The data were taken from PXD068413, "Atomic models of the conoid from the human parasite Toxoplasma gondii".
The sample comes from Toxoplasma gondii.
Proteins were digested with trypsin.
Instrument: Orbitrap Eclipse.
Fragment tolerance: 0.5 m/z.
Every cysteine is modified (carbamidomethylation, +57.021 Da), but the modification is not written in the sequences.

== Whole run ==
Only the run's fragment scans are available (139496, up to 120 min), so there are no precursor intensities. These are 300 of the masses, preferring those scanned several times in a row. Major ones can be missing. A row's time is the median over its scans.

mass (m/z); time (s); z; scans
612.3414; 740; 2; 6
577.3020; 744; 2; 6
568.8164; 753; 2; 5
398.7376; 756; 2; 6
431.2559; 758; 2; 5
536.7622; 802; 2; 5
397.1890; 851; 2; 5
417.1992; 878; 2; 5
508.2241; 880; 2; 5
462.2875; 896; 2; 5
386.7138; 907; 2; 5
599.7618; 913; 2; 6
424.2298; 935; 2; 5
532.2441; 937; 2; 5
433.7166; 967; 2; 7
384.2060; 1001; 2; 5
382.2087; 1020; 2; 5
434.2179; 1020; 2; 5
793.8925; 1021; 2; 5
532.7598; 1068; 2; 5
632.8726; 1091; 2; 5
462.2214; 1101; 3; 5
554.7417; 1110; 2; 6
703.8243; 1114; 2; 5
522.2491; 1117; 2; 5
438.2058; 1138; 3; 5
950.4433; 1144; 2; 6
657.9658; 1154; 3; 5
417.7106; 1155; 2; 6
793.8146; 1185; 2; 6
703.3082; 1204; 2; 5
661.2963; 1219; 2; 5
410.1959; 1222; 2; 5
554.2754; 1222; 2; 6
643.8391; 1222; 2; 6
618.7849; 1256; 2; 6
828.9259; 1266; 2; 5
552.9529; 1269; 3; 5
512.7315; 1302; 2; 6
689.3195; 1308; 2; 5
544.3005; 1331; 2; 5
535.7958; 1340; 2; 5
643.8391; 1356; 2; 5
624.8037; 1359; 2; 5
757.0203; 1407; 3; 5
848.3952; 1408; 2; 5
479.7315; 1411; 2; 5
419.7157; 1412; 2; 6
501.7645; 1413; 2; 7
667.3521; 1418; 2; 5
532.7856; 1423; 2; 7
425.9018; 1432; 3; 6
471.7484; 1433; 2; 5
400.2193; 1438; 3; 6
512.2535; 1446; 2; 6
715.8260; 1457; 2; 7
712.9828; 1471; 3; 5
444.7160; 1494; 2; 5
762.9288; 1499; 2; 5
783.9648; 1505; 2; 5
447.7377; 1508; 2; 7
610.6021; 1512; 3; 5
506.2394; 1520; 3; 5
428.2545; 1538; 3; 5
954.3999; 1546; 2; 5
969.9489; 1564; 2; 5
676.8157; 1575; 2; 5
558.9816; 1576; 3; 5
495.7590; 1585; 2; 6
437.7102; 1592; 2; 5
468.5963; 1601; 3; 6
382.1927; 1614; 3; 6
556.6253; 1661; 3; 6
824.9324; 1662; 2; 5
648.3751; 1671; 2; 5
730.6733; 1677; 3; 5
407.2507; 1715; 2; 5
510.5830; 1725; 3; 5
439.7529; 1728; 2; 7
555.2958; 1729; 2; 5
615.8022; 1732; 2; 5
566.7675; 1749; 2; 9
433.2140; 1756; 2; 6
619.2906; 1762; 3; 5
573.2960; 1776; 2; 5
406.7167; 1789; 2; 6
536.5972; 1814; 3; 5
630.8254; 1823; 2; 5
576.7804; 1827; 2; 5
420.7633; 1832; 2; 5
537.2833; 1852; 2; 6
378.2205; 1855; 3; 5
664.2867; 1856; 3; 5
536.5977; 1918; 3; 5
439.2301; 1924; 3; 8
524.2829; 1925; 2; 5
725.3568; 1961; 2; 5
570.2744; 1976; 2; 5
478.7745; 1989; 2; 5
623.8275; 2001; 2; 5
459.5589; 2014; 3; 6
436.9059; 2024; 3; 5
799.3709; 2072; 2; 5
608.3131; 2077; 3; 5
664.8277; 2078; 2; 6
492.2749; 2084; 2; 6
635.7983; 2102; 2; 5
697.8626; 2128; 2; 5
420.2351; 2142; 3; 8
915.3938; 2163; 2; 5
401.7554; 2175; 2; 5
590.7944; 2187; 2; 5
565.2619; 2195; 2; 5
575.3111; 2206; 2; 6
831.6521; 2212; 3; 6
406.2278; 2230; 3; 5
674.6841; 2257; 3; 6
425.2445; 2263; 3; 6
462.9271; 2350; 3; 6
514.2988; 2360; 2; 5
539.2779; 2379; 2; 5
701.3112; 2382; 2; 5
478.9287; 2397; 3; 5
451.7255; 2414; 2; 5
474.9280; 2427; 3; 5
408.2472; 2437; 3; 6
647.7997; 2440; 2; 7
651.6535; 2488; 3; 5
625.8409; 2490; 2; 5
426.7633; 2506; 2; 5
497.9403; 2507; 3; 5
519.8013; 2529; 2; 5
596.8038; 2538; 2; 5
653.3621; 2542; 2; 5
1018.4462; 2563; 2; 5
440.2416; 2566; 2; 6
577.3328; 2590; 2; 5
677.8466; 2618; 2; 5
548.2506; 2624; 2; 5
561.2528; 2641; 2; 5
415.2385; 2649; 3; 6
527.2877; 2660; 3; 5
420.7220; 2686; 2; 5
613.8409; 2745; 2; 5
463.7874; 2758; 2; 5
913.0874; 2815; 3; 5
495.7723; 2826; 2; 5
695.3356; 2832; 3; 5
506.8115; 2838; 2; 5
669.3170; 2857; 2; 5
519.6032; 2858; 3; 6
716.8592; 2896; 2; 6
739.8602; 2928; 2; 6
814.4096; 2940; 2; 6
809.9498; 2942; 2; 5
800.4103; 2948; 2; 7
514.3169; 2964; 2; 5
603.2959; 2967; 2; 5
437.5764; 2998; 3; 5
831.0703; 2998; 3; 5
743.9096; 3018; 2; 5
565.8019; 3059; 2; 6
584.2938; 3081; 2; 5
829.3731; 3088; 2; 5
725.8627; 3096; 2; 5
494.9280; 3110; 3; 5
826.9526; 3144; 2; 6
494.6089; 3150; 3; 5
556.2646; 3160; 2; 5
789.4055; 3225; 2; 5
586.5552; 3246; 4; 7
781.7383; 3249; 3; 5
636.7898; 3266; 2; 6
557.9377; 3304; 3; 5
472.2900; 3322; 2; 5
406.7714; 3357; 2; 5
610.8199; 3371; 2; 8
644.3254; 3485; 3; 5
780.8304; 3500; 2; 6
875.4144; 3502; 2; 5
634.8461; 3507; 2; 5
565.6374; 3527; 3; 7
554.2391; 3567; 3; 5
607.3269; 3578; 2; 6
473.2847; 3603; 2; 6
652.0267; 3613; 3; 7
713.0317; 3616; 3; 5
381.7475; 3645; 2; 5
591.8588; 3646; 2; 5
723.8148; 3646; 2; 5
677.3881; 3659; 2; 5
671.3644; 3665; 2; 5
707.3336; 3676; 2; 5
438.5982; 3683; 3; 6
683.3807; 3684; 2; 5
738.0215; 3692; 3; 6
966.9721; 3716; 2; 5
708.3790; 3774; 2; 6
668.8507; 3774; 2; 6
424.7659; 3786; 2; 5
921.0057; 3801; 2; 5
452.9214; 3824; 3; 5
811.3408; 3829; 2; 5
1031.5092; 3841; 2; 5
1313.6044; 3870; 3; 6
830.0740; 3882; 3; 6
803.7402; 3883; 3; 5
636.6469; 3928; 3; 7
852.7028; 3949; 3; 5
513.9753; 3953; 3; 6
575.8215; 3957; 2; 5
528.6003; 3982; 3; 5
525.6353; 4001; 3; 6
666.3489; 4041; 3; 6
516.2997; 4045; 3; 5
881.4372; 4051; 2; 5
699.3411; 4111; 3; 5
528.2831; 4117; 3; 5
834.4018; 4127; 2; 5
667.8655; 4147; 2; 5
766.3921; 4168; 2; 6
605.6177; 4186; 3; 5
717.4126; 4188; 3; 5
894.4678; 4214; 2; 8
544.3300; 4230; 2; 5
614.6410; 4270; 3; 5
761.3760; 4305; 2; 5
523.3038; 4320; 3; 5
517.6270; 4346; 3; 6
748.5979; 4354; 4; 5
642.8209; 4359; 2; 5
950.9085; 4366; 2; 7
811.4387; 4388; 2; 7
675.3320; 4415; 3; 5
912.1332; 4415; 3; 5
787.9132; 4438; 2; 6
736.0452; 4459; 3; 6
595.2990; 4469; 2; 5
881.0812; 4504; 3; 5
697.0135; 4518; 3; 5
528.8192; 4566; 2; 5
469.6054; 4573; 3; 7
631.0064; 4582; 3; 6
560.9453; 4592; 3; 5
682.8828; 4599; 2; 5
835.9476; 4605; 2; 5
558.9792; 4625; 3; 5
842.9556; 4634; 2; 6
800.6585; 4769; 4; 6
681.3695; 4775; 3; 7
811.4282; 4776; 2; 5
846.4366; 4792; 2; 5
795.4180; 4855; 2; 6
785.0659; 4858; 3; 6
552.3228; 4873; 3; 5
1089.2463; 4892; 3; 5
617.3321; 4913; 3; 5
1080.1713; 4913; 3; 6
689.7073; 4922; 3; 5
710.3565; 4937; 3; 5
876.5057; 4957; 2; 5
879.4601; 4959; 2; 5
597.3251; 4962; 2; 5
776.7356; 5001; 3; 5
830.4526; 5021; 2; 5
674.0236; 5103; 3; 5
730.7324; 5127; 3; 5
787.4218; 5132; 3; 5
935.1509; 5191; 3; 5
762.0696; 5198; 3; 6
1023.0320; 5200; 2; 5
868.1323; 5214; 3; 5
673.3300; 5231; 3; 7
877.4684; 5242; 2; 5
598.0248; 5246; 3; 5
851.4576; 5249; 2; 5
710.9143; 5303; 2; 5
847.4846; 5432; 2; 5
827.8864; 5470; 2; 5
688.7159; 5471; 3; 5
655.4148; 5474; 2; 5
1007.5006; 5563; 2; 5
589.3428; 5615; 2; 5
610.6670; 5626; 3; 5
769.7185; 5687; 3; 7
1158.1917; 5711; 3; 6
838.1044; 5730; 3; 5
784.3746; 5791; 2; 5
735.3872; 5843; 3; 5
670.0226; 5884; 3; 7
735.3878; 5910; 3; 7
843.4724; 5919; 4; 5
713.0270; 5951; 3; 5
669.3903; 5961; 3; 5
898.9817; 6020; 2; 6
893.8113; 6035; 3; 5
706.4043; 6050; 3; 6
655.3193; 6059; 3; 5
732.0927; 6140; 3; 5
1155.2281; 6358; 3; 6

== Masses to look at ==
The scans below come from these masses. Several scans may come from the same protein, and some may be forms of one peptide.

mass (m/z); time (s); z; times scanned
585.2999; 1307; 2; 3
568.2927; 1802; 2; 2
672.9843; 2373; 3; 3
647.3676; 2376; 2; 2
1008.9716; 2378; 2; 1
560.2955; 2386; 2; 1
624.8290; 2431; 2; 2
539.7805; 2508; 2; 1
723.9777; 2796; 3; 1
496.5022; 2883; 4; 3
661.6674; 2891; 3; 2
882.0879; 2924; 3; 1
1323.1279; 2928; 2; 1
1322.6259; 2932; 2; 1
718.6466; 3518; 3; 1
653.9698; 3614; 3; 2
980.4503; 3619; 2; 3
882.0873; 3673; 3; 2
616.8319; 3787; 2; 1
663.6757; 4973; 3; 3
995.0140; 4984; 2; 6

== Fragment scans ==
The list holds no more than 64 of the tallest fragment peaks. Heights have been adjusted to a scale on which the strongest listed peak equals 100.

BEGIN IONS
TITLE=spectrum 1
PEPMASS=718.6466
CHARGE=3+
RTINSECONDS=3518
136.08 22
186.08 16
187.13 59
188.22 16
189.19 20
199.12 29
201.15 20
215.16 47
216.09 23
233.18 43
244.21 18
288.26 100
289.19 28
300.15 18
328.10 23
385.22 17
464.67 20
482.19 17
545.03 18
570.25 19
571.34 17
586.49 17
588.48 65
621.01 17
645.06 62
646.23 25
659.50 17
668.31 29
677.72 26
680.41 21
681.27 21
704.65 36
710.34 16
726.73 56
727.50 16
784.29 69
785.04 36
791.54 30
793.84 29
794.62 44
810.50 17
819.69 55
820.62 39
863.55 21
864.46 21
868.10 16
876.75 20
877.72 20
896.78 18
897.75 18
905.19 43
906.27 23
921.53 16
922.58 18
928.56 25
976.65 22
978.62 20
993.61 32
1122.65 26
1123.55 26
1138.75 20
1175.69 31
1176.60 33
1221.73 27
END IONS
ID: ESEGNADYLSCHSMVADLR
Estimated confidence: 99%
Protein: Uncharacterized protein (TGME49_319510, A0A125YM63)
Matched peaks:
ion	m/z
y2+	288.26
y6+	704.65
y7+	791.54
y8+	928.56
y9++	545.03
y10+	1175.69
y11++	645.06
y12++	726.73
y13++	784.29
y14++	819.69
y16++	905.19
b2-H2O+	199.12
a2+	189.19
b4-H2O+ or y3-H2O+	385.22
y10++ or b6+	588.48
y15++ or b16++	876.75
immonium Y	136.08

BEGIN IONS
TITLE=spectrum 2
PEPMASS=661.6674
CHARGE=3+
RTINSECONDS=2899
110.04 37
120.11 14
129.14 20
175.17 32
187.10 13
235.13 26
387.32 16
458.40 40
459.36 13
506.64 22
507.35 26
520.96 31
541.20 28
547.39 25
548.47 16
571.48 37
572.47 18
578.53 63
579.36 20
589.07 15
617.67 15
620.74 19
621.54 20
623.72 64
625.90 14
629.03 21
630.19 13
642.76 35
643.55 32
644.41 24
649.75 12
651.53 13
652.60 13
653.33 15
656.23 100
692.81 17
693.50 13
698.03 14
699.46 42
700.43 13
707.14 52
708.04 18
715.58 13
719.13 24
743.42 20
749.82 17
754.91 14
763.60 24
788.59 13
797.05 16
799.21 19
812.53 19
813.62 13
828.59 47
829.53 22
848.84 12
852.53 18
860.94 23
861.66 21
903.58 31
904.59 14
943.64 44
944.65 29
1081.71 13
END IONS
ID: DFQRPVCHDEQLAVLR
Estimated confidence: 99%
Protein: Uncharacterized protein (TGME49_319510, A0A125YM63)
Matched peaks:
ion	m/z
y1+	175.17
y3+	387.32
y4+	458.40
y5+	571.48
y6+	699.46
y7+	828.59
y8+	943.64
y9++	541.20
y12++	719.13
y13++	797.05
y14++	860.94
y15+++	623.72
b4+	547.39
b6+	743.42
b7+	903.58
b8++	520.96
b9++	578.53
b10++	642.76
b11++	707.14
b12++	763.60
b13++	799.21
b14++	848.84
b11-H2O++	698.03
a2+	235.13
immonium H	110.04
immonium F	120.11
y4+ isotope	459.36
y5+ isotope	572.47
y6+ isotope	700.43
y7+ isotope	829.53
b7+ isotope	904.59
y8+ isotope	944.65

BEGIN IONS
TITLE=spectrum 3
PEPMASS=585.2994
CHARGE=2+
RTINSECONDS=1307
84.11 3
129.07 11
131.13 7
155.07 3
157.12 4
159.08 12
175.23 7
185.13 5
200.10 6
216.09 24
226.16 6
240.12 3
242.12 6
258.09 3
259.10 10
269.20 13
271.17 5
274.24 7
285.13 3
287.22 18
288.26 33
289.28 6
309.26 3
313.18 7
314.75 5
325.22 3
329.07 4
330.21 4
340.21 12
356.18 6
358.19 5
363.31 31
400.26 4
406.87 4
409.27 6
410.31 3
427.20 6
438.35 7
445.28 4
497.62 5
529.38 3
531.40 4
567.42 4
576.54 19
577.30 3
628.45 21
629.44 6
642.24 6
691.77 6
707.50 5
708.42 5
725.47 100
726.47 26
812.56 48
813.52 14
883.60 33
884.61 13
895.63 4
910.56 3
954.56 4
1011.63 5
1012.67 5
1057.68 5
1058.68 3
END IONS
ID: SAGAASPPGADLR
Estimated confidence: 99%
Protein: Uncharacterized protein (TGME49_319510, A0A125YM63)
Matched peaks:
ion	m/z
y1+	175.23
y2+	288.26
y5+	531.40
y6+	628.45
y6++	314.75
y7+	725.47
y7++	363.31
y8+	812.56
y8++	406.87
y9+	883.60
y10+	954.56
y11+	1011.63
b2+	159.08
b3+	216.09
b4+	287.22
b5+	358.19
b6+	445.28
y1-H2O+	157.12
y2-NH3+	271.17
y7-H2O+	707.50
b4-H2O+	269.20
b5-H2O+	340.21
b6-H2O+	427.20
a2+	131.13
a4+	259.10
a5+	330.21
prec-H2O++	576.54
y6+ isotope	629.44
y7+ isotope	726.47
y8+ isotope	813.52
y9+ isotope	884.61

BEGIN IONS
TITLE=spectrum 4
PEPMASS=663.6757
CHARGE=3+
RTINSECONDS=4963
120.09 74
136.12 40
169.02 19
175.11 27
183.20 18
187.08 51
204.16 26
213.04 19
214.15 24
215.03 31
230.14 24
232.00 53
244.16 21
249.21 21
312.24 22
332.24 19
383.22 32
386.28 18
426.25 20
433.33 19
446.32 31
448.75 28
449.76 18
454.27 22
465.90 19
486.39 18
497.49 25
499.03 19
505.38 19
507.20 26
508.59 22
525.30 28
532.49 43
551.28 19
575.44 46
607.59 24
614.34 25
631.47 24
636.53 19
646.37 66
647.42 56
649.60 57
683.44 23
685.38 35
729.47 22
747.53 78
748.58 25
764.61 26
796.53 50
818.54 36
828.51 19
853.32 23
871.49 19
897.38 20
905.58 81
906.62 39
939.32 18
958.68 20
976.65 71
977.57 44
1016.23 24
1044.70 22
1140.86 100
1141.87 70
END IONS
ID: ACPLTAAAASVASATAEASLR
Estimated confidence: 99%
Protein: Uncharacterized protein (TGME49_319510, A0A125YM63)
Matched peaks:
ion	m/z
y1+	175.11
y4+	446.32
y5+	575.44
y6+	646.37
y7+	747.53
y8+	818.54
y9+	905.58
y10+	976.65
b2+	232.00
b6+	614.34
b7+	685.38
b11++	507.20
y7-H2O+	729.47
b2-H2O+	214.15
b5-H2O+	525.30
a2+	204.16
y7+ isotope	748.58
y9+ isotope	906.62
y10+ isotope	977.57

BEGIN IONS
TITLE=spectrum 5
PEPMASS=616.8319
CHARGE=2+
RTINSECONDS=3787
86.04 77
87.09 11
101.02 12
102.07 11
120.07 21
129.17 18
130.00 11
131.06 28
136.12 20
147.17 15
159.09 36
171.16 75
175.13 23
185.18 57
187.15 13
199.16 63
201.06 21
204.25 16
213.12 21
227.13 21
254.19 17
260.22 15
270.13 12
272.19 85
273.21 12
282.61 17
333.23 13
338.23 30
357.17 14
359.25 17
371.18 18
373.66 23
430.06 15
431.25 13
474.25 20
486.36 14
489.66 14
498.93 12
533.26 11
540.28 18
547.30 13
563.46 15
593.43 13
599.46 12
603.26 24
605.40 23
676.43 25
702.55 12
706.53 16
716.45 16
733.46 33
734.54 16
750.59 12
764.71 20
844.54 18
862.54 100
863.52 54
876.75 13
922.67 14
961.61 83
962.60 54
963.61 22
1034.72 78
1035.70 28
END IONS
ID: SALVEQMDVLK
Estimated confidence: 99%
Protein: Uncharacterized protein (TGME49_319510, A0A125YM63)
Matched peaks:
ion	m/z
y1+	147.17
y2+	260.22
y3+	359.25
y4+	474.25
y5+	605.40
y6+	733.46
y7+	862.54
y8+	961.61
b2+	159.09
b3+	272.19
b4+	371.18
y1-H2O+	129.17
y6-NH3+	716.45
b3-H2O+	254.19
a2+	131.06
immonium L/I	86.04
y6+ isotope	734.54
y7+ isotope	863.52
y8+ isotope	962.60

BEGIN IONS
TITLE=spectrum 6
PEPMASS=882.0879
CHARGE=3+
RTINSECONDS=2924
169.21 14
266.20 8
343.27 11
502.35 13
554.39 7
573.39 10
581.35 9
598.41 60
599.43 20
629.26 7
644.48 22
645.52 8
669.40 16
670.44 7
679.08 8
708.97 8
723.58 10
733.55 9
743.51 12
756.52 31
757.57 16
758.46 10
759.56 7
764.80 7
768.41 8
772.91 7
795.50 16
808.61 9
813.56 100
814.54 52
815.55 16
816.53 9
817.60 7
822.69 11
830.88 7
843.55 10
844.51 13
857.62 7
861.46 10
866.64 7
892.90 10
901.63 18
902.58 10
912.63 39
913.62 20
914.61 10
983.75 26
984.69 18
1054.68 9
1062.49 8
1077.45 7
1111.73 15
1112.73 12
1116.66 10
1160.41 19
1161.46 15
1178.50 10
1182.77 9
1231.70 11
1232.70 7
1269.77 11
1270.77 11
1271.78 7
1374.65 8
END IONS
ID: QGDSSLSGEPSAPTVSNEGTVAAGQAAR
Estimated confidence: 90%
Protein: Uncharacterized protein (TGME49_319510, A0A125YM63)
Matched peaks:
ion	m/z
y5+	502.35
y6+	573.39
y7+	644.48
y8+	743.51
y9+	844.51
y10+	901.63
y13+	1231.70
y16++	764.80
b9+	861.46
b12+	1116.66
b2-NH3+	169.21
y7+ isotope	645.52
y10+ isotope	902.58
y13+ isotope	1232.70

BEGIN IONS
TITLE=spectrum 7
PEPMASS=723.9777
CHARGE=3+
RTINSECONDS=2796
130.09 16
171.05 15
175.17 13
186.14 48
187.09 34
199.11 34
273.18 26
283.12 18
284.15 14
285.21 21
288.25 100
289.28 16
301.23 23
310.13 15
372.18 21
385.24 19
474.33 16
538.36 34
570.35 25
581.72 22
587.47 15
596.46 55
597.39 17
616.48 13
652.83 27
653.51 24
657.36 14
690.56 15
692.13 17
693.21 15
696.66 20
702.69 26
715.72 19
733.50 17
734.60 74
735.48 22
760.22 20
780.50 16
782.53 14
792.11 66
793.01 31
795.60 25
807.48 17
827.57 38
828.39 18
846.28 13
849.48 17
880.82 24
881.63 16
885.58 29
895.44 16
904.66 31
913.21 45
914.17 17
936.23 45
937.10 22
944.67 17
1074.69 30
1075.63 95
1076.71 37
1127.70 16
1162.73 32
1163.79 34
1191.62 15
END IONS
Compared with scan 1, this peptide measures about 15.99 Da heavier. Recurring here: that scan's y2+. Shifted by that mass, divided by the ion's charge: scan 1's y7+ to 807.48, y8+ to 944.67, y10+ to 1191.62, y11++ to 652.83, y12++ to 734.60.
ID: ESEGNADYLSCHSM[+15.9949]VADLR
Estimated confidence: 99%
Protein: Uncharacterized protein (TGME49_319510, A0A125YM63)
Matched peaks:
ion	m/z
y1+	175.17
y2+	288.25
y4+	474.33
y7+	807.48
y8+	944.67
y10+	1191.62
y10++	596.46
y11++	652.83
y12++	734.60
y13++	792.11
y14++	827.57
y16++	913.21
b2-H2O+	199.11
y3-H2O+ or b4-H2O+	385.24

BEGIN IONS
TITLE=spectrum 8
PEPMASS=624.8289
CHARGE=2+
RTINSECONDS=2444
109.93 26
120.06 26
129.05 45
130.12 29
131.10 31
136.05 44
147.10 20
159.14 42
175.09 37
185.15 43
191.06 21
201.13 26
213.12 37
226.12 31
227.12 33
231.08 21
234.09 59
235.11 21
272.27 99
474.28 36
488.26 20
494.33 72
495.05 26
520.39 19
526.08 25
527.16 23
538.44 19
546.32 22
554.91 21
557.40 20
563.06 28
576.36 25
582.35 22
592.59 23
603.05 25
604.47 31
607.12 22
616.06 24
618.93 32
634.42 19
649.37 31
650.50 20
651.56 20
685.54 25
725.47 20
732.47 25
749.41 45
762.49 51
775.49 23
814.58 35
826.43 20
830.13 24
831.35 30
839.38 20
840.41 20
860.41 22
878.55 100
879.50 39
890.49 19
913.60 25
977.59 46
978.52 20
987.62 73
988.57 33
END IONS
Relative to scan 5, this peptide measures about 15.99 Da heavier. The peaks in common include scan 5's b2+, b3+, y1+ and y4+. Shifted by that mass: that scan's y6+ to 749.41, y7+ to 878.55, y8+ to 977.59.
ID: SALVEQM[+15.9949]DVLK
Estimated confidence: 99%
Protein: Uncharacterized protein (TGME49_319510, A0A125YM63)
Matched peaks:
ion	m/z
y1+	147.10
y4+	474.28
y6+	749.41
y7+	878.55
y8+	977.59
b2+	159.14
b3+	272.27
b7+	775.49
b8+	890.49
y6-NH3+	732.47
a2+	131.10
prec-H2O++	616.06
y7+ isotope	879.50
y8+ isotope	978.52

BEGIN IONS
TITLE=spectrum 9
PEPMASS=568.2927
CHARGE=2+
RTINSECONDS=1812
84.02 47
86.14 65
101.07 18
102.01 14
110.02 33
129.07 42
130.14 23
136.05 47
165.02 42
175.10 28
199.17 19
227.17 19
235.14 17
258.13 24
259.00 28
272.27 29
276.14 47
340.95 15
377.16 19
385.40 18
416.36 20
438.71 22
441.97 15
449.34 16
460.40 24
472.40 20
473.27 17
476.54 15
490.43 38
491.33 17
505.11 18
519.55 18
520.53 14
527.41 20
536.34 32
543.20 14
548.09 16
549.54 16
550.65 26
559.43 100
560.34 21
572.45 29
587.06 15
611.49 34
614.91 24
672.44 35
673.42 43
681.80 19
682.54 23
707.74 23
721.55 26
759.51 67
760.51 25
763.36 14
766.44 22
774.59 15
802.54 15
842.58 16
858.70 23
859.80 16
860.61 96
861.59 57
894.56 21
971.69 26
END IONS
ID: M[+15.9949]QTSLSSLPR
Estimated confidence: 99%
Protein: Uncharacterized protein (TGME49_319510, A0A125YM63)
Matched peaks:
ion	m/z
y1+	175.10
y2+	272.27
y3+	385.40
y4+	472.40
y6+	672.44
y7+	759.51
y8+	860.61
b2+	276.14
b3+	377.16
y8-H2O+	842.58
b2-H2O+	258.13
immonium L/I	86.14
y7+ isotope	760.51
y8+ isotope	861.59

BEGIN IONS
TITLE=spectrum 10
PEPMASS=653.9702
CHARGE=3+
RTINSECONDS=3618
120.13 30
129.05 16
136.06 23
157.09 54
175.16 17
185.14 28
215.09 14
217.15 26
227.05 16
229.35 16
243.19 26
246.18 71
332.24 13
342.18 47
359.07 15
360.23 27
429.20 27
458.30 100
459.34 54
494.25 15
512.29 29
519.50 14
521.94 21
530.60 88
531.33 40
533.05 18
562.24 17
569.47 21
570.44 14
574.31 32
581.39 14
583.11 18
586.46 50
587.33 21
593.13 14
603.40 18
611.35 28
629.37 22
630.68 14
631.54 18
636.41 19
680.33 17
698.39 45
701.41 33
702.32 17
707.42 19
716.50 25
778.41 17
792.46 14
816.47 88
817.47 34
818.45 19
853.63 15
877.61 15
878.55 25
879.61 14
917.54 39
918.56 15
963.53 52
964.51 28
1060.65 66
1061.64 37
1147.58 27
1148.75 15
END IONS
ID: ALPEDSTVSPFDDQPDAR
Estimated confidence: 99%
Protein: Uncharacterized protein (TGME49_319510, A0A125YM63)
Matched peaks:
ion	m/z
y1+	175.16
y2+	246.18
y4+	458.30
y5+	586.46
y6+	701.41
y7+	816.47
y8+	963.53
y9+	1060.65
y9++	530.60
y10+	1147.58
y10++	574.31
b2+	185.14
b12++	630.68
y9-H2O++	521.94
a2+ or y1-H2O+	157.09
immonium F	120.13
y5+ isotope	587.33
y6+ isotope	702.32
y7+ isotope	817.47
y8+ isotope	964.51
y9+ isotope	1061.64
y10+ isotope	1148.75

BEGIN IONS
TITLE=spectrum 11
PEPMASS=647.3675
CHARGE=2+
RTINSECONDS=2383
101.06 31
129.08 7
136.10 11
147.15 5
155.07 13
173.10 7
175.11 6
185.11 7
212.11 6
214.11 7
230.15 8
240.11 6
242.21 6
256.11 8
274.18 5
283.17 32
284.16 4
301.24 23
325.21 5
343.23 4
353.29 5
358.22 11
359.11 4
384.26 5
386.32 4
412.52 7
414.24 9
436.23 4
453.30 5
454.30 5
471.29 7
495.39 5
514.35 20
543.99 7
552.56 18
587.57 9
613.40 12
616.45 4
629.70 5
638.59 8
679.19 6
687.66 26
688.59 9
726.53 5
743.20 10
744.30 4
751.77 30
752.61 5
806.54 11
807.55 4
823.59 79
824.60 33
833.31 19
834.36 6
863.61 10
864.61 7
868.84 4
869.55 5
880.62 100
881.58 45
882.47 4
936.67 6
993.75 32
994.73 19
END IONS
ID: ATQLGPLVRPQN
Estimated confidence: 99%
Protein: Uncharacterized protein (TGME49_319510, A0A125YM63)
Matched peaks:
ion	m/z
y3+	358.22
y4+	514.35
y5+	613.40
y6+	726.53
y7+	823.59
y7++	412.52
y8+	880.62
y9+	993.75
b2+	173.10
b3+	301.24
b4+	414.24
b5+	471.29
b9+	936.67
y7-NH3+	806.54
y8-NH3+	863.61
b2-H2O+	155.07
b3-H2O+	283.17
b5-H2O+	453.30
a4+	386.32
prec-H2O++	638.59
y3+ isotope	359.11
y7-NH3+ isotope	807.55
y7+ isotope	824.60
y8-NH3+ isotope	864.61
y8+ isotope	881.58
y9+ isotope	994.73

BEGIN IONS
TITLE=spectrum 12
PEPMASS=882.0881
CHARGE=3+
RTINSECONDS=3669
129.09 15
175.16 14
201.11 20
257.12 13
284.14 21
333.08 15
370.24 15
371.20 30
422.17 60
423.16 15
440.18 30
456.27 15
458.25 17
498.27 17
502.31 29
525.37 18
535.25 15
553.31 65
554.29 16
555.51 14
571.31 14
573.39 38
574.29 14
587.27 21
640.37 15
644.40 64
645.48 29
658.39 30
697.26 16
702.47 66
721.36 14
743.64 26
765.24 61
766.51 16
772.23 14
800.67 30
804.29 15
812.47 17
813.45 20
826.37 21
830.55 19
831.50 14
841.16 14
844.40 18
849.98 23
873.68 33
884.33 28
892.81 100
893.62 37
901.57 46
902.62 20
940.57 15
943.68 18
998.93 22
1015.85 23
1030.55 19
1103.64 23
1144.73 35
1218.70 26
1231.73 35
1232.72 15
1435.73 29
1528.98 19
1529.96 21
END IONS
Same precursor as scan 6, but 12 min later. Shared peaks include scan 6's y5+, y6+, y7+, y8+, y10+, y13+ and y16++.
ID: QGDSSLSGEPSAPTVSNEGTVAAGQAAR
Estimated confidence: 90%
Protein: Uncharacterized protein (TGME49_319510, A0A125YM63)
Matched peaks:
ion	m/z
y1+	175.16
y5+	502.31
y6+	573.39
y7+	644.40
y8+	743.64
y10+	901.57
y11+	1030.55
y12+	1144.73
y13+	1231.73
y16+	1528.98
y16++	765.24
y17++	800.67
y19++	892.81
b3-NH3+	284.14
b4-H2O+	370.24
b4-NH3+	371.20
b5-NH3+	458.25
b6-NH3+	571.31
b10-H2O+	940.57
y6+ isotope	574.29
y7+ isotope	645.48
y10+ isotope	902.62
y13+ isotope	1232.72
y16+ isotope	1529.96

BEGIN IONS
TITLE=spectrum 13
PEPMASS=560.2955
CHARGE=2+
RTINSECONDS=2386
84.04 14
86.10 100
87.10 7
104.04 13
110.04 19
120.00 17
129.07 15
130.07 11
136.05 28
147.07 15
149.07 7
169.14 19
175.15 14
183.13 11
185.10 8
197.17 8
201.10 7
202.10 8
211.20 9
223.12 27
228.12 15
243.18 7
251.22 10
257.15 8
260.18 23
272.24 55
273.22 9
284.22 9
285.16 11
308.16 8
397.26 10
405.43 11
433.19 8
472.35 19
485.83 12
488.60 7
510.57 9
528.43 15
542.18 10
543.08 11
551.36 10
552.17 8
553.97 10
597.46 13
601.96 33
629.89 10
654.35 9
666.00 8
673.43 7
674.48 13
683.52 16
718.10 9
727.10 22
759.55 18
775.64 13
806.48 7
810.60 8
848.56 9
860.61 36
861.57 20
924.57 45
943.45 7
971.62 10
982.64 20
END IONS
Against scan 9, the neutral mass is about 15.99 Da lighter. Shared peaks include that scan's y1+, y2+, y4+, y7+ and y8+. Moved by the same mass: scan 9's b2+ to 260.18.
ID: MQTSLSSLPR
Estimated confidence: 98%
Protein: Uncharacterized protein (TGME49_319510, A0A125YM63)
Matched peaks:
ion	m/z
y1+	175.15
y2+	272.24
y4+	472.35
y7+	759.55
y8+	860.61
b2+	260.18
b8+	848.56
y9-NH3+	971.62
b2-NH3+	243.18
prec-H2O++	551.36
immonium L/I	86.10
y8+ isotope	861.57

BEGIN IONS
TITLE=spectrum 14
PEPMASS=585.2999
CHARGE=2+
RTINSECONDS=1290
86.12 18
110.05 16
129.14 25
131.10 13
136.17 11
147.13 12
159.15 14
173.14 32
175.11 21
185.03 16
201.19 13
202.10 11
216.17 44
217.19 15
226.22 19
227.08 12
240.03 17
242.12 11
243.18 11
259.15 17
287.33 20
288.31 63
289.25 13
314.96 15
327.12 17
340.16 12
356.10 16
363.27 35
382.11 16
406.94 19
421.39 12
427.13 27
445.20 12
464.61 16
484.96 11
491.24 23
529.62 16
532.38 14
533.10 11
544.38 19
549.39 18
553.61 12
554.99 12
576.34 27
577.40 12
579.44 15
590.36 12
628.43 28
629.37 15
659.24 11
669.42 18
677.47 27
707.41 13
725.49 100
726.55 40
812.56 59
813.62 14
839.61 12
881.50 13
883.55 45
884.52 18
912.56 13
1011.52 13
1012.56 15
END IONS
The same precursor as scan 3 and at about the same time. The peaks in common include that scan's y6+, y6++, y7+, y7++, y8+, y8++, y9+ and y11+.
ID: SAGAASPPGADLR
Estimated confidence: 99%
Protein: Uncharacterized protein (TGME49_319510, A0A125YM63)
Matched peaks:
ion	m/z
y1+	175.11
y2+	288.31
y6+	628.43
y6++	314.96
y7+	725.49
y7++	363.27
y8+	812.56
y8++	406.94
y9+	883.55
y11+	1011.52
b2+	159.15
b3+	216.17
b4+	287.33
b6+	445.20
b5-H2O+	340.16
a2+	131.10
a4+	259.15
prec-H2O++	576.34
immonium L/I	86.12
y6+ isotope	629.37
y7+ isotope	726.55
y8+ isotope	813.62
y9+ isotope	884.52

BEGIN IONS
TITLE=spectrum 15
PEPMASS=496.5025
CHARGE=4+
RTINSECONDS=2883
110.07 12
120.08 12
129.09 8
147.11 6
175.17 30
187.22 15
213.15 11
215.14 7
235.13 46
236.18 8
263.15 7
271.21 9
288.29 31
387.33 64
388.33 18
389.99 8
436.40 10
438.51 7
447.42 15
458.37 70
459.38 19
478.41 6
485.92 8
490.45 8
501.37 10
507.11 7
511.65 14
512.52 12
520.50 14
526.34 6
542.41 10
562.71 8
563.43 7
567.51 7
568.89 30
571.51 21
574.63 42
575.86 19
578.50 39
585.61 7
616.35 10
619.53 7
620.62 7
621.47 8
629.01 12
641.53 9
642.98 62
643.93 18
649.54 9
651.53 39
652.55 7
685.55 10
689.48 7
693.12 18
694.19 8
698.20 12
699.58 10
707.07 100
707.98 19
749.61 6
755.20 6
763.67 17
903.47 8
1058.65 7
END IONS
The same neutral mass as scan 2, in a different charge state and at about the same time. Shared peaks include scan 2's b10++, b11++, b12++, y1+, y3+, y4+, y5+ and y6+.
ID: DFQRPVCHDEQLAVLR
Estimated confidence: 99%
Protein: Uncharacterized protein (TGME49_319510, A0A125YM63)
Matched peaks:
ion	m/z
y1+	175.17
y2+	288.29
y3+	387.33
y4+	458.37
y5+	571.51
y6+	699.58
y11+++	447.42
y14+++	574.63
b2+	263.15
b7+	903.47
b9++	578.50
b10++	642.98
b11++	707.07
b12++	763.67
y2-NH3+	271.21
a2+	235.13
a5+	616.35
immonium H	110.07
immonium F	120.08
y3+ isotope	388.33
y4+ isotope	459.38

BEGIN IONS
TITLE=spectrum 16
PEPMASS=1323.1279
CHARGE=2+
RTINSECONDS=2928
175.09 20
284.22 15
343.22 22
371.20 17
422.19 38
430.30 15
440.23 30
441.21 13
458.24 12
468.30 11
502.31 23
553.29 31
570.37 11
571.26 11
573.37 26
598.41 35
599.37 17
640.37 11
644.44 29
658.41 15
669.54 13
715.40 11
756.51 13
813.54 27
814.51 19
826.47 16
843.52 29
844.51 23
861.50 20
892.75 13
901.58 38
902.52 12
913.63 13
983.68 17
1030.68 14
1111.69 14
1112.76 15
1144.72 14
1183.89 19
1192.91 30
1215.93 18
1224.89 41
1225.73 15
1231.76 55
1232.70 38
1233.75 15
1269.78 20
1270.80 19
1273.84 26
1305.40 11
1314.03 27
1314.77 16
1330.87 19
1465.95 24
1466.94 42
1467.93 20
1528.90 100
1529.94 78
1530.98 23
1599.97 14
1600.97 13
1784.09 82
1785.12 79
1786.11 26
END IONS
ID: QGDSSLSGEPSAPTVSNEGTVAAGQAAR with an M+1 precursor
Estimated confidence: 99%
Protein: Uncharacterized protein (TGME49_319510, A0A125YM63)
Matched peaks:
ion	m/z
y1+	175.09
y5+	502.31
y6+	573.37
y7+	644.44
y10+	901.58
y11+	1030.68
y12+	1144.72
y13+	1231.76
y14+	1330.87
y16+	1528.90
y17+	1599.97
y19+	1784.09
y19++	892.75
b9+	861.50
y9-H2O+	826.47
b3-NH3+	284.22
b4-NH3+	371.20
b5-NH3+	458.24
b6-H2O+	570.37
b6-NH3+	571.26
b7-NH3+	658.41
b8-NH3+	715.40
b9-H2O+	843.52
prec-H2O++	1314.03
y10+ isotope	902.52
y13+ isotope	1232.70
y16+ isotope	1529.94
y17+ isotope	1600.97
y19+ isotope	1785.12

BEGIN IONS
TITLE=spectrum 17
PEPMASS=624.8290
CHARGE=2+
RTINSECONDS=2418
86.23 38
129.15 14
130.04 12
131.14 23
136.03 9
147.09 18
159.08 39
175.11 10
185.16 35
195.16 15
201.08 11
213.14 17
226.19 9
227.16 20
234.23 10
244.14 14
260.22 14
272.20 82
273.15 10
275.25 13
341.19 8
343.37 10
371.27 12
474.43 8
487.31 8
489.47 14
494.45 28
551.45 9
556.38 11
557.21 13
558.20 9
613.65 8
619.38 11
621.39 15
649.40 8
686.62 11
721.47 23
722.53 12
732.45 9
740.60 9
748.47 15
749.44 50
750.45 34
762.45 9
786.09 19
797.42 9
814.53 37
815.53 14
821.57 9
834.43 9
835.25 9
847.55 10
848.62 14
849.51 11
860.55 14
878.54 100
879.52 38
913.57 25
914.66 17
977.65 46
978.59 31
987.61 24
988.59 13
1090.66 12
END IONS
The same precursor as scan 8 and at about the same time. Recurring here: that scan's b2+, b3+, y1+, y4+, y6+, y7+ and y8+.
ID: SALVEQM[+15.9949]DVLK
Estimated confidence: 99%
Protein: Uncharacterized protein (TGME49_319510, A0A125YM63)
Matched peaks:
ion	m/z
y1+	147.09
y2+	260.22
y4+	474.43
y5+	621.39
y6+	749.44
y7+	878.54
y8+	977.65
y8++	489.47
y9+	1090.66
b2+	159.08
b3+	272.20
b4+	371.27
y1-H2O+	129.15
y6-NH3+	732.45
a2+	131.14
a3+	244.14
a4+	343.37
immonium L/I	86.23
y7+ isotope	879.52
y8+ isotope	978.59

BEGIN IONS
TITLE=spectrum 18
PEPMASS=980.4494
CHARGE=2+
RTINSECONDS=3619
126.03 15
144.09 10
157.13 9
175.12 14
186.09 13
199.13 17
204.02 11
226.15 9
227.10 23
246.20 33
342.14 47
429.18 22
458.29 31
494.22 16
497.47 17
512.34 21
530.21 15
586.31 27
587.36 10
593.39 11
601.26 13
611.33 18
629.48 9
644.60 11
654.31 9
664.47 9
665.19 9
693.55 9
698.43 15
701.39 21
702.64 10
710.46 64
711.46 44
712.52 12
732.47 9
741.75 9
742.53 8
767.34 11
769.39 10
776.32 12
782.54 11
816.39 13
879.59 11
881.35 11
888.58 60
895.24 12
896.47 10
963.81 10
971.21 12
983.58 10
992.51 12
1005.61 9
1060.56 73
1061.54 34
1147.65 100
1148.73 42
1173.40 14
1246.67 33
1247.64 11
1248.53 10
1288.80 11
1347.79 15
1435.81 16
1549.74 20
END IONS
The same neutral mass as scan 10, at another charge and at about the same time. Recurring here: that scan's y1+, y2+, y4+, y5+, y6+, y7+, y9+ and y10+.
ID: ALPEDSTVSPFDDQPDAR
Estimated confidence: 99%
Protein: Uncharacterized protein (TGME49_319510, A0A125YM63)
Matched peaks:
ion	m/z
y1+	175.12
y2+	246.20
y4+	458.29
y5+	586.31
y6+	701.39
y7+	816.39
y9+	1060.56
y10+	1147.65
y11+	1246.67
y12+	1347.79
y14+	1549.74
y16++	888.58
y16-H2O++	879.59
y1-H2O+ or a2+	157.13
y5+ isotope	587.36
y9+ isotope	1061.54
y10+ isotope	1148.73
y11+ isotope	1247.64

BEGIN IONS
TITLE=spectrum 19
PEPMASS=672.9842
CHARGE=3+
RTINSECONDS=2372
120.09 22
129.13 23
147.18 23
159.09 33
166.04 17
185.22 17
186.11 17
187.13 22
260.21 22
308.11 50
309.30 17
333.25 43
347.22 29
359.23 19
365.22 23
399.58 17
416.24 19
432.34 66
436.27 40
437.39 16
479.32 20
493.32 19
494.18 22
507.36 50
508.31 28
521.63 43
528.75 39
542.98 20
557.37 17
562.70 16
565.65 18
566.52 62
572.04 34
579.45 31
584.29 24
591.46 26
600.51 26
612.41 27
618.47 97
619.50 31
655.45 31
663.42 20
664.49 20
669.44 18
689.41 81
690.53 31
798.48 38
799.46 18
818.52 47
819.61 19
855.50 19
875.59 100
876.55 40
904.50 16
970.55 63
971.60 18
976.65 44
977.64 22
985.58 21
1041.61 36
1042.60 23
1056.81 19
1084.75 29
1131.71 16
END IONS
ID: GDSRPVGEGDATGEAWVASR
Estimated confidence: 99%
Protein: Uncharacterized protein (TGME49_319510, A0A125YM63)
Matched peaks:
ion	m/z
y3+	333.25
y4+	432.34
y5+	618.47
y6+	689.41
y7+	818.52
y8+	875.59
y9+	976.65
b3+	260.21
b4+	416.24
b6+	612.41
b7+	669.44
b8+	798.48
b9+	855.50
b10+	970.55
b11+	1041.61
b11++	521.63
b12++	572.04
b13-H2O++	591.46
b13++ or y5-H2O+	600.51
immonium W	159.09
y5+ isotope	619.50
y6+ isotope	690.53
b8+ isotope	799.46
y7+ isotope	819.61
y8+ isotope	876.55
b10+ isotope	971.60
y9+ isotope	977.64
b11+ isotope	1042.60

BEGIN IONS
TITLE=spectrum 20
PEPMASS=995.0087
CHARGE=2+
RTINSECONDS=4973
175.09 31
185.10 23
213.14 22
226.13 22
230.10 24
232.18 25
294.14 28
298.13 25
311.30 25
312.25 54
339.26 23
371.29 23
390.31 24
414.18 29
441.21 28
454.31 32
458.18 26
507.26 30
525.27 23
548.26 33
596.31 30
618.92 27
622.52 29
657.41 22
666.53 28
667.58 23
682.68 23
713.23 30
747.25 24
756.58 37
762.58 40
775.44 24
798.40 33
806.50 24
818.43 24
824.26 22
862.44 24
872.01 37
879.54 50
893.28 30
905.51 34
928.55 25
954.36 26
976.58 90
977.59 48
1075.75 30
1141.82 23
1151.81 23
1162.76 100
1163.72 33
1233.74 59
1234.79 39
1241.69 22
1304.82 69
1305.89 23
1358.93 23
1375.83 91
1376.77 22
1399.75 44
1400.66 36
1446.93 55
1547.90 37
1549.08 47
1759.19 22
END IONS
The same neutral mass as scan 4, in a different charge state and at about the same time. The peaks in common include scan 4's b2+, y1+, y7+, y8+, y9+ and y10+.
ID: ACPLTAAAASVASATAEASLR
Estimated confidence: 99%
Protein: Uncharacterized protein (TGME49_319510, A0A125YM63)
Matched peaks:
ion	m/z
y1+	175.09
y7+	747.25
y8+	818.43
y9+	905.51
y10+	976.58
y11+	1075.75
y12+	1162.76
y13+	1233.74
y14+	1304.82
y15+	1375.83
y16+	1446.93
y17+	1547.90
y19++	879.54
b2+	232.18
b8+	756.58
y15-NH3+	1358.93
b3-H2O+	311.30
b5-H2O+	525.27
b6-H2O+	596.31
a4+	414.18
a7+	657.41
y10+ isotope	977.59
y12+ isotope	1163.72
y13+ isotope	1234.79
y14+ isotope	1305.89
y15+ isotope	1376.77

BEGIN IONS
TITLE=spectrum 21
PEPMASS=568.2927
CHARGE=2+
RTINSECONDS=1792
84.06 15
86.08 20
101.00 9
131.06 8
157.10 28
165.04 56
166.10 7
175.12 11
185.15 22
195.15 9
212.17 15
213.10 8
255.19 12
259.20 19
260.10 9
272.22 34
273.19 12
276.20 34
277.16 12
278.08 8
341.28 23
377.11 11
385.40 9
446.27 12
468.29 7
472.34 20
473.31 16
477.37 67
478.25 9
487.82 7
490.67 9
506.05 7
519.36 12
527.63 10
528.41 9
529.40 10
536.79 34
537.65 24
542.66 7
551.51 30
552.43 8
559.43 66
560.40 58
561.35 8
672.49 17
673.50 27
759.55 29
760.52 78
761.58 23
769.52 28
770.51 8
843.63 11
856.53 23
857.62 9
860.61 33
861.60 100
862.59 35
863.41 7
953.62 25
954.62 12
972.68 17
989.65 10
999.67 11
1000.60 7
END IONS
Same precursor as scan 9 and at about the same time. Shared peaks include scan 9's b3+, y1+, y2+, y3+, y4+, y6+, y7+ and y8+.
ID: M[+15.9949]QTSLSSLPR
Estimated confidence: 99%
Protein: Uncharacterized protein (TGME49_319510, A0A125YM63)
Matched peaks:
ion	m/z
y1+	175.12
y2+	272.22
y3+	385.40
y4+	472.34
y6+	672.49
y7+	759.55
y8+	860.61
b2+	276.20
b3+	377.11
y1-H2O+	157.10
y2-NH3+	255.19
b2-NH3+	259.20
b4-H2O+	446.27
immonium L/I	86.08

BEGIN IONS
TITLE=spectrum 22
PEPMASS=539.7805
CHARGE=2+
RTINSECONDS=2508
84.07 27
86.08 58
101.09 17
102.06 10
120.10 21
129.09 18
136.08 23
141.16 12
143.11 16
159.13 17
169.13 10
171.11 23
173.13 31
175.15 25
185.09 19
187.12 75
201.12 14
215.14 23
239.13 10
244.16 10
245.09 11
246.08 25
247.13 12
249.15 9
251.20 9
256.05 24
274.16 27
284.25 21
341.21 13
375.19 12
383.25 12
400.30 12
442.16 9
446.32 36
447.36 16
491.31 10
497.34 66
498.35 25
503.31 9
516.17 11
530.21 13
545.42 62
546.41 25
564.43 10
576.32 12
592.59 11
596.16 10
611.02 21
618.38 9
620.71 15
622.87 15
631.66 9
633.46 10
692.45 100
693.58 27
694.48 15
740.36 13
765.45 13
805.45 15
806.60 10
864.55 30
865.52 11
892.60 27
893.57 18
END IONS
ID: GESLFVAEAR
Estimated confidence: 99%
Protein: Uncharacterized protein (TGME49_319510, A0A125YM63)
Matched peaks:
ion	m/z
y1+	175.15
y3+	375.19
y4+	446.32
y5+	545.42
y6+	692.45
y7+	805.45
y8+	892.60
b2+	187.12
b3+	274.16
b6+	633.46
b2-H2O+	169.13
b3-H2O+	256.05
a2+	159.13
a3+ or y2+	246.08
immonium L/I	86.08
immonium F	120.10
y5+ isotope	546.41
y6+ isotope	693.58
y7+ isotope	806.60
y8+ isotope	893.57

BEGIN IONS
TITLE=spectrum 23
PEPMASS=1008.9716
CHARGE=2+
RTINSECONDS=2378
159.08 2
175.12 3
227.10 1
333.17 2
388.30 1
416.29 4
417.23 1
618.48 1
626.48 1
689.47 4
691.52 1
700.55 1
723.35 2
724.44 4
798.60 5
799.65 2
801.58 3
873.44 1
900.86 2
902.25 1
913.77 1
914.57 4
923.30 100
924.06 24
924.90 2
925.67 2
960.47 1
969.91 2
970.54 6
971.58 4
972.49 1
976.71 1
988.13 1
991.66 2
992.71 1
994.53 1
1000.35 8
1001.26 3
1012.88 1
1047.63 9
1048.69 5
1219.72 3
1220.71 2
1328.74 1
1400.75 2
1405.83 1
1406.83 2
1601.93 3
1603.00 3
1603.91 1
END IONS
Same neutral mass as scan 19, in a different charge state and at about the same time. The peaks in common include that scan's b4+, b8+, b10+, y5+ and y6+.
ID: GDSRPVGEGDATGEAWVASR
Estimated confidence: 99%
Protein: Uncharacterized protein (TGME49_319510, A0A125YM63)
Matched peaks:
ion	m/z
y1+	175.12
y5+	618.48
y6+	689.47
y10+	1047.63
y12+	1219.72
y16+	1601.93
y18++	923.30
b4+	416.29
b8+	798.60
b10+	970.54
b4+ isotope	417.23
b8+ isotope	799.65
y10+ isotope	1048.69
y12+ isotope	1220.71
y16+ isotope	1603.00

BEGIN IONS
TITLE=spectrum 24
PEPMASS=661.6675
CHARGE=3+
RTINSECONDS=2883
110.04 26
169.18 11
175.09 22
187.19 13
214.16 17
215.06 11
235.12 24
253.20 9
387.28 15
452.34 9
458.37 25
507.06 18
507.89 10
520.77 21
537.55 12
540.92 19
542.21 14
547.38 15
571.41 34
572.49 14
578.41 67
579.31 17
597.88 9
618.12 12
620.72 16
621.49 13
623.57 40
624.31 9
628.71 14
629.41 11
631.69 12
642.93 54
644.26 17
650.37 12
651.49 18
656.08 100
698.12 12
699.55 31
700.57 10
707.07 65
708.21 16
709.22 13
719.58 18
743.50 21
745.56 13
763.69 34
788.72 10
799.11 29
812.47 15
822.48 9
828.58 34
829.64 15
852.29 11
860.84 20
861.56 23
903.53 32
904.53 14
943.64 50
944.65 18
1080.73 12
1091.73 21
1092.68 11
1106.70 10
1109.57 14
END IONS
Same neutral mass as scan 15, at another charge and at about the same time. Recurring here: that scan's b10++, b11++, b12++, y1+, y3+, y4+, y5+ and y6+.
ID: DFQRPVCHDEQLAVLR
Estimated confidence: 99%
Protein: Uncharacterized protein (TGME49_319510, A0A125YM63)
Matched peaks:
ion	m/z
y1+	175.09
y3+	387.28
y4+	458.37
y5+	571.41
y6+	699.55
y7+	828.58
y8+	943.64
y9+	1080.73
y9++	540.92
y15+++	623.57
b4+	547.38
b6+	743.50
b7+	903.53
b7++	452.34
b8++	520.77
b9++	578.41
b10++	642.93
b11++	707.07
b12++	763.69
b13++	799.11
b11-H2O++	698.12
a2+	235.12
prec-H2O+++	656.08
immonium H	110.04
y5+ isotope	572.49
y6+ isotope	700.57
y7+ isotope	829.64
b7+ isotope	904.53
y8+ isotope	944.65

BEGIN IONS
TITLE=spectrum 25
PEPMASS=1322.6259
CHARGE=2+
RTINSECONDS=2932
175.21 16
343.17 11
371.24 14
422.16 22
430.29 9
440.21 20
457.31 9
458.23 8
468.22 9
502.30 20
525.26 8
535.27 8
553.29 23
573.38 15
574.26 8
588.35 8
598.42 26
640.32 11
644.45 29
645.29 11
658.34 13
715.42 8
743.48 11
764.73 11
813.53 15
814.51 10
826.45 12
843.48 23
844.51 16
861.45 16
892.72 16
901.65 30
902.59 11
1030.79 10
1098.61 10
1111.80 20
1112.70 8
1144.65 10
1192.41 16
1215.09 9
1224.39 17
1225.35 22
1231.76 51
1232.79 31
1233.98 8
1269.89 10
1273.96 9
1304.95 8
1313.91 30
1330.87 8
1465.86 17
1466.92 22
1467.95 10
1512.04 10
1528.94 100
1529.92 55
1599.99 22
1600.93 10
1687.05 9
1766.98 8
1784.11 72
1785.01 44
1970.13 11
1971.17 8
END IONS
The same neutral mass as scan 6, at another charge and at about the same time. The peaks in common include that scan's b9+, y5+, y6+, y7+, y8+, y10+ and y13+.
ID: QGDSSLSGEPSAPTVSNEGTVAAGQAAR
Estimated confidence: 99%
Protein: Uncharacterized protein (TGME49_319510, A0A125YM63)
Matched peaks:
ion	m/z
y1+	175.21
y5+	502.30
y6+	573.38
y7+	644.45
y8+	743.48
y10+	901.65
y11+	1030.79
y12+	1144.65
y13+	1231.76
y14+	1330.87
y16+	1528.94
y17+	1599.99
y18+	1687.05
y19+	1784.11
y19++	892.72
y21+	1970.13
b6+	588.35
b9+	861.45
y19-NH3+	1766.98
b4-NH3+	371.24
b5-H2O+	457.31
b7-NH3+	658.34
b8-NH3+	715.42
b9-H2O+	843.48
b12-H2O+	1098.61
prec-H2O++	1313.91
y7+ isotope	645.29
y10+ isotope	902.59
y13+ isotope	1232.79
y16+ isotope	1529.92
y17+ isotope	1600.93
y19+ isotope	1785.01
y21+ isotope	1971.17

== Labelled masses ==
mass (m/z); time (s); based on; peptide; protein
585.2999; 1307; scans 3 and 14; SAGAASPPGADLR; Uncharacterized protein (A0A125YM63)
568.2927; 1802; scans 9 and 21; M[+15.9949]QTSLSSLPR; Uncharacterized protein (A0A125YM63)
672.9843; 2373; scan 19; GDSRPVGEGDATGEAWVASR; Uncharacterized protein (A0A125YM63)
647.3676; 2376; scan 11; ATQLGPLVRPQN; Uncharacterized protein (A0A125YM63)
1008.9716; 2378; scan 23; GDSRPVGEGDATGEAWVASR; Uncharacterized protein (A0A125YM63)
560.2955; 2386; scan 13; MQTSLSSLPR; Uncharacterized protein (A0A125YM63)
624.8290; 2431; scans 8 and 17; SALVEQM[+15.9949]DVLK; Uncharacterized protein (A0A125YM63)
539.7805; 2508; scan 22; GESLFVAEAR; Uncharacterized protein (A0A125YM63)
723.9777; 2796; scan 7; ESEGNADYLSCHSM[+15.9949]VADLR; Uncharacterized protein (A0A125YM63)
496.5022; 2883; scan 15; DFQRPVCHDEQLAVLR; Uncharacterized protein (A0A125YM63)
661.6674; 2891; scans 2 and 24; DFQRPVCHDEQLAVLR; Uncharacterized protein (A0A125YM63)
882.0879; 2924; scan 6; QGDSSLSGEPSAPTVSNEGTVAAGQAAR; Uncharacterized protein (A0A125YM63)
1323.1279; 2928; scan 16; QGDSSLSGEPSAPTVSNEGTVAAGQAAR with an M+1 precursor; Uncharacterized protein (A0A125YM63)
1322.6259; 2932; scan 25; QGDSSLSGEPSAPTVSNEGTVAAGQAAR; Uncharacterized protein (A0A125YM63)
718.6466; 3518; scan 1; ESEGNADYLSCHSMVADLR; Uncharacterized protein (A0A125YM63)
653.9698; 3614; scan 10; ALPEDSTVSPFDDQPDAR; Uncharacterized protein (A0A125YM63)
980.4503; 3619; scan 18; ALPEDSTVSPFDDQPDAR; Uncharacterized protein (A0A125YM63)
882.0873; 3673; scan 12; QGDSSLSGEPSAPTVSNEGTVAAGQAAR; Uncharacterized protein (A0A125YM63)
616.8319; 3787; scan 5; SALVEQMDVLK; Uncharacterized protein (A0A125YM63)
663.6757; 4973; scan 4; ACPLTAAAASVASATAEASLR; Uncharacterized protein (A0A125YM63)
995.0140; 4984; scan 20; ACPLTAAAASVASATAEASLR; Uncharacterized protein (A0A125YM63)

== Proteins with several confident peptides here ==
- Scans 1, 2, 3, 4, 5, 6, 7, 8, 9, 10, 11, 12, 13, 14, 15, 16, 17, 18, 19, 20, 21, 22, 23, 24 and 25: 11 peptides of Uncharacterized protein (TGME49_319510, A0A125YM63). These scans cover residues 68-148, 166-176, 181-201, 206-239, 249-267 and 273-284 of its 284 residues.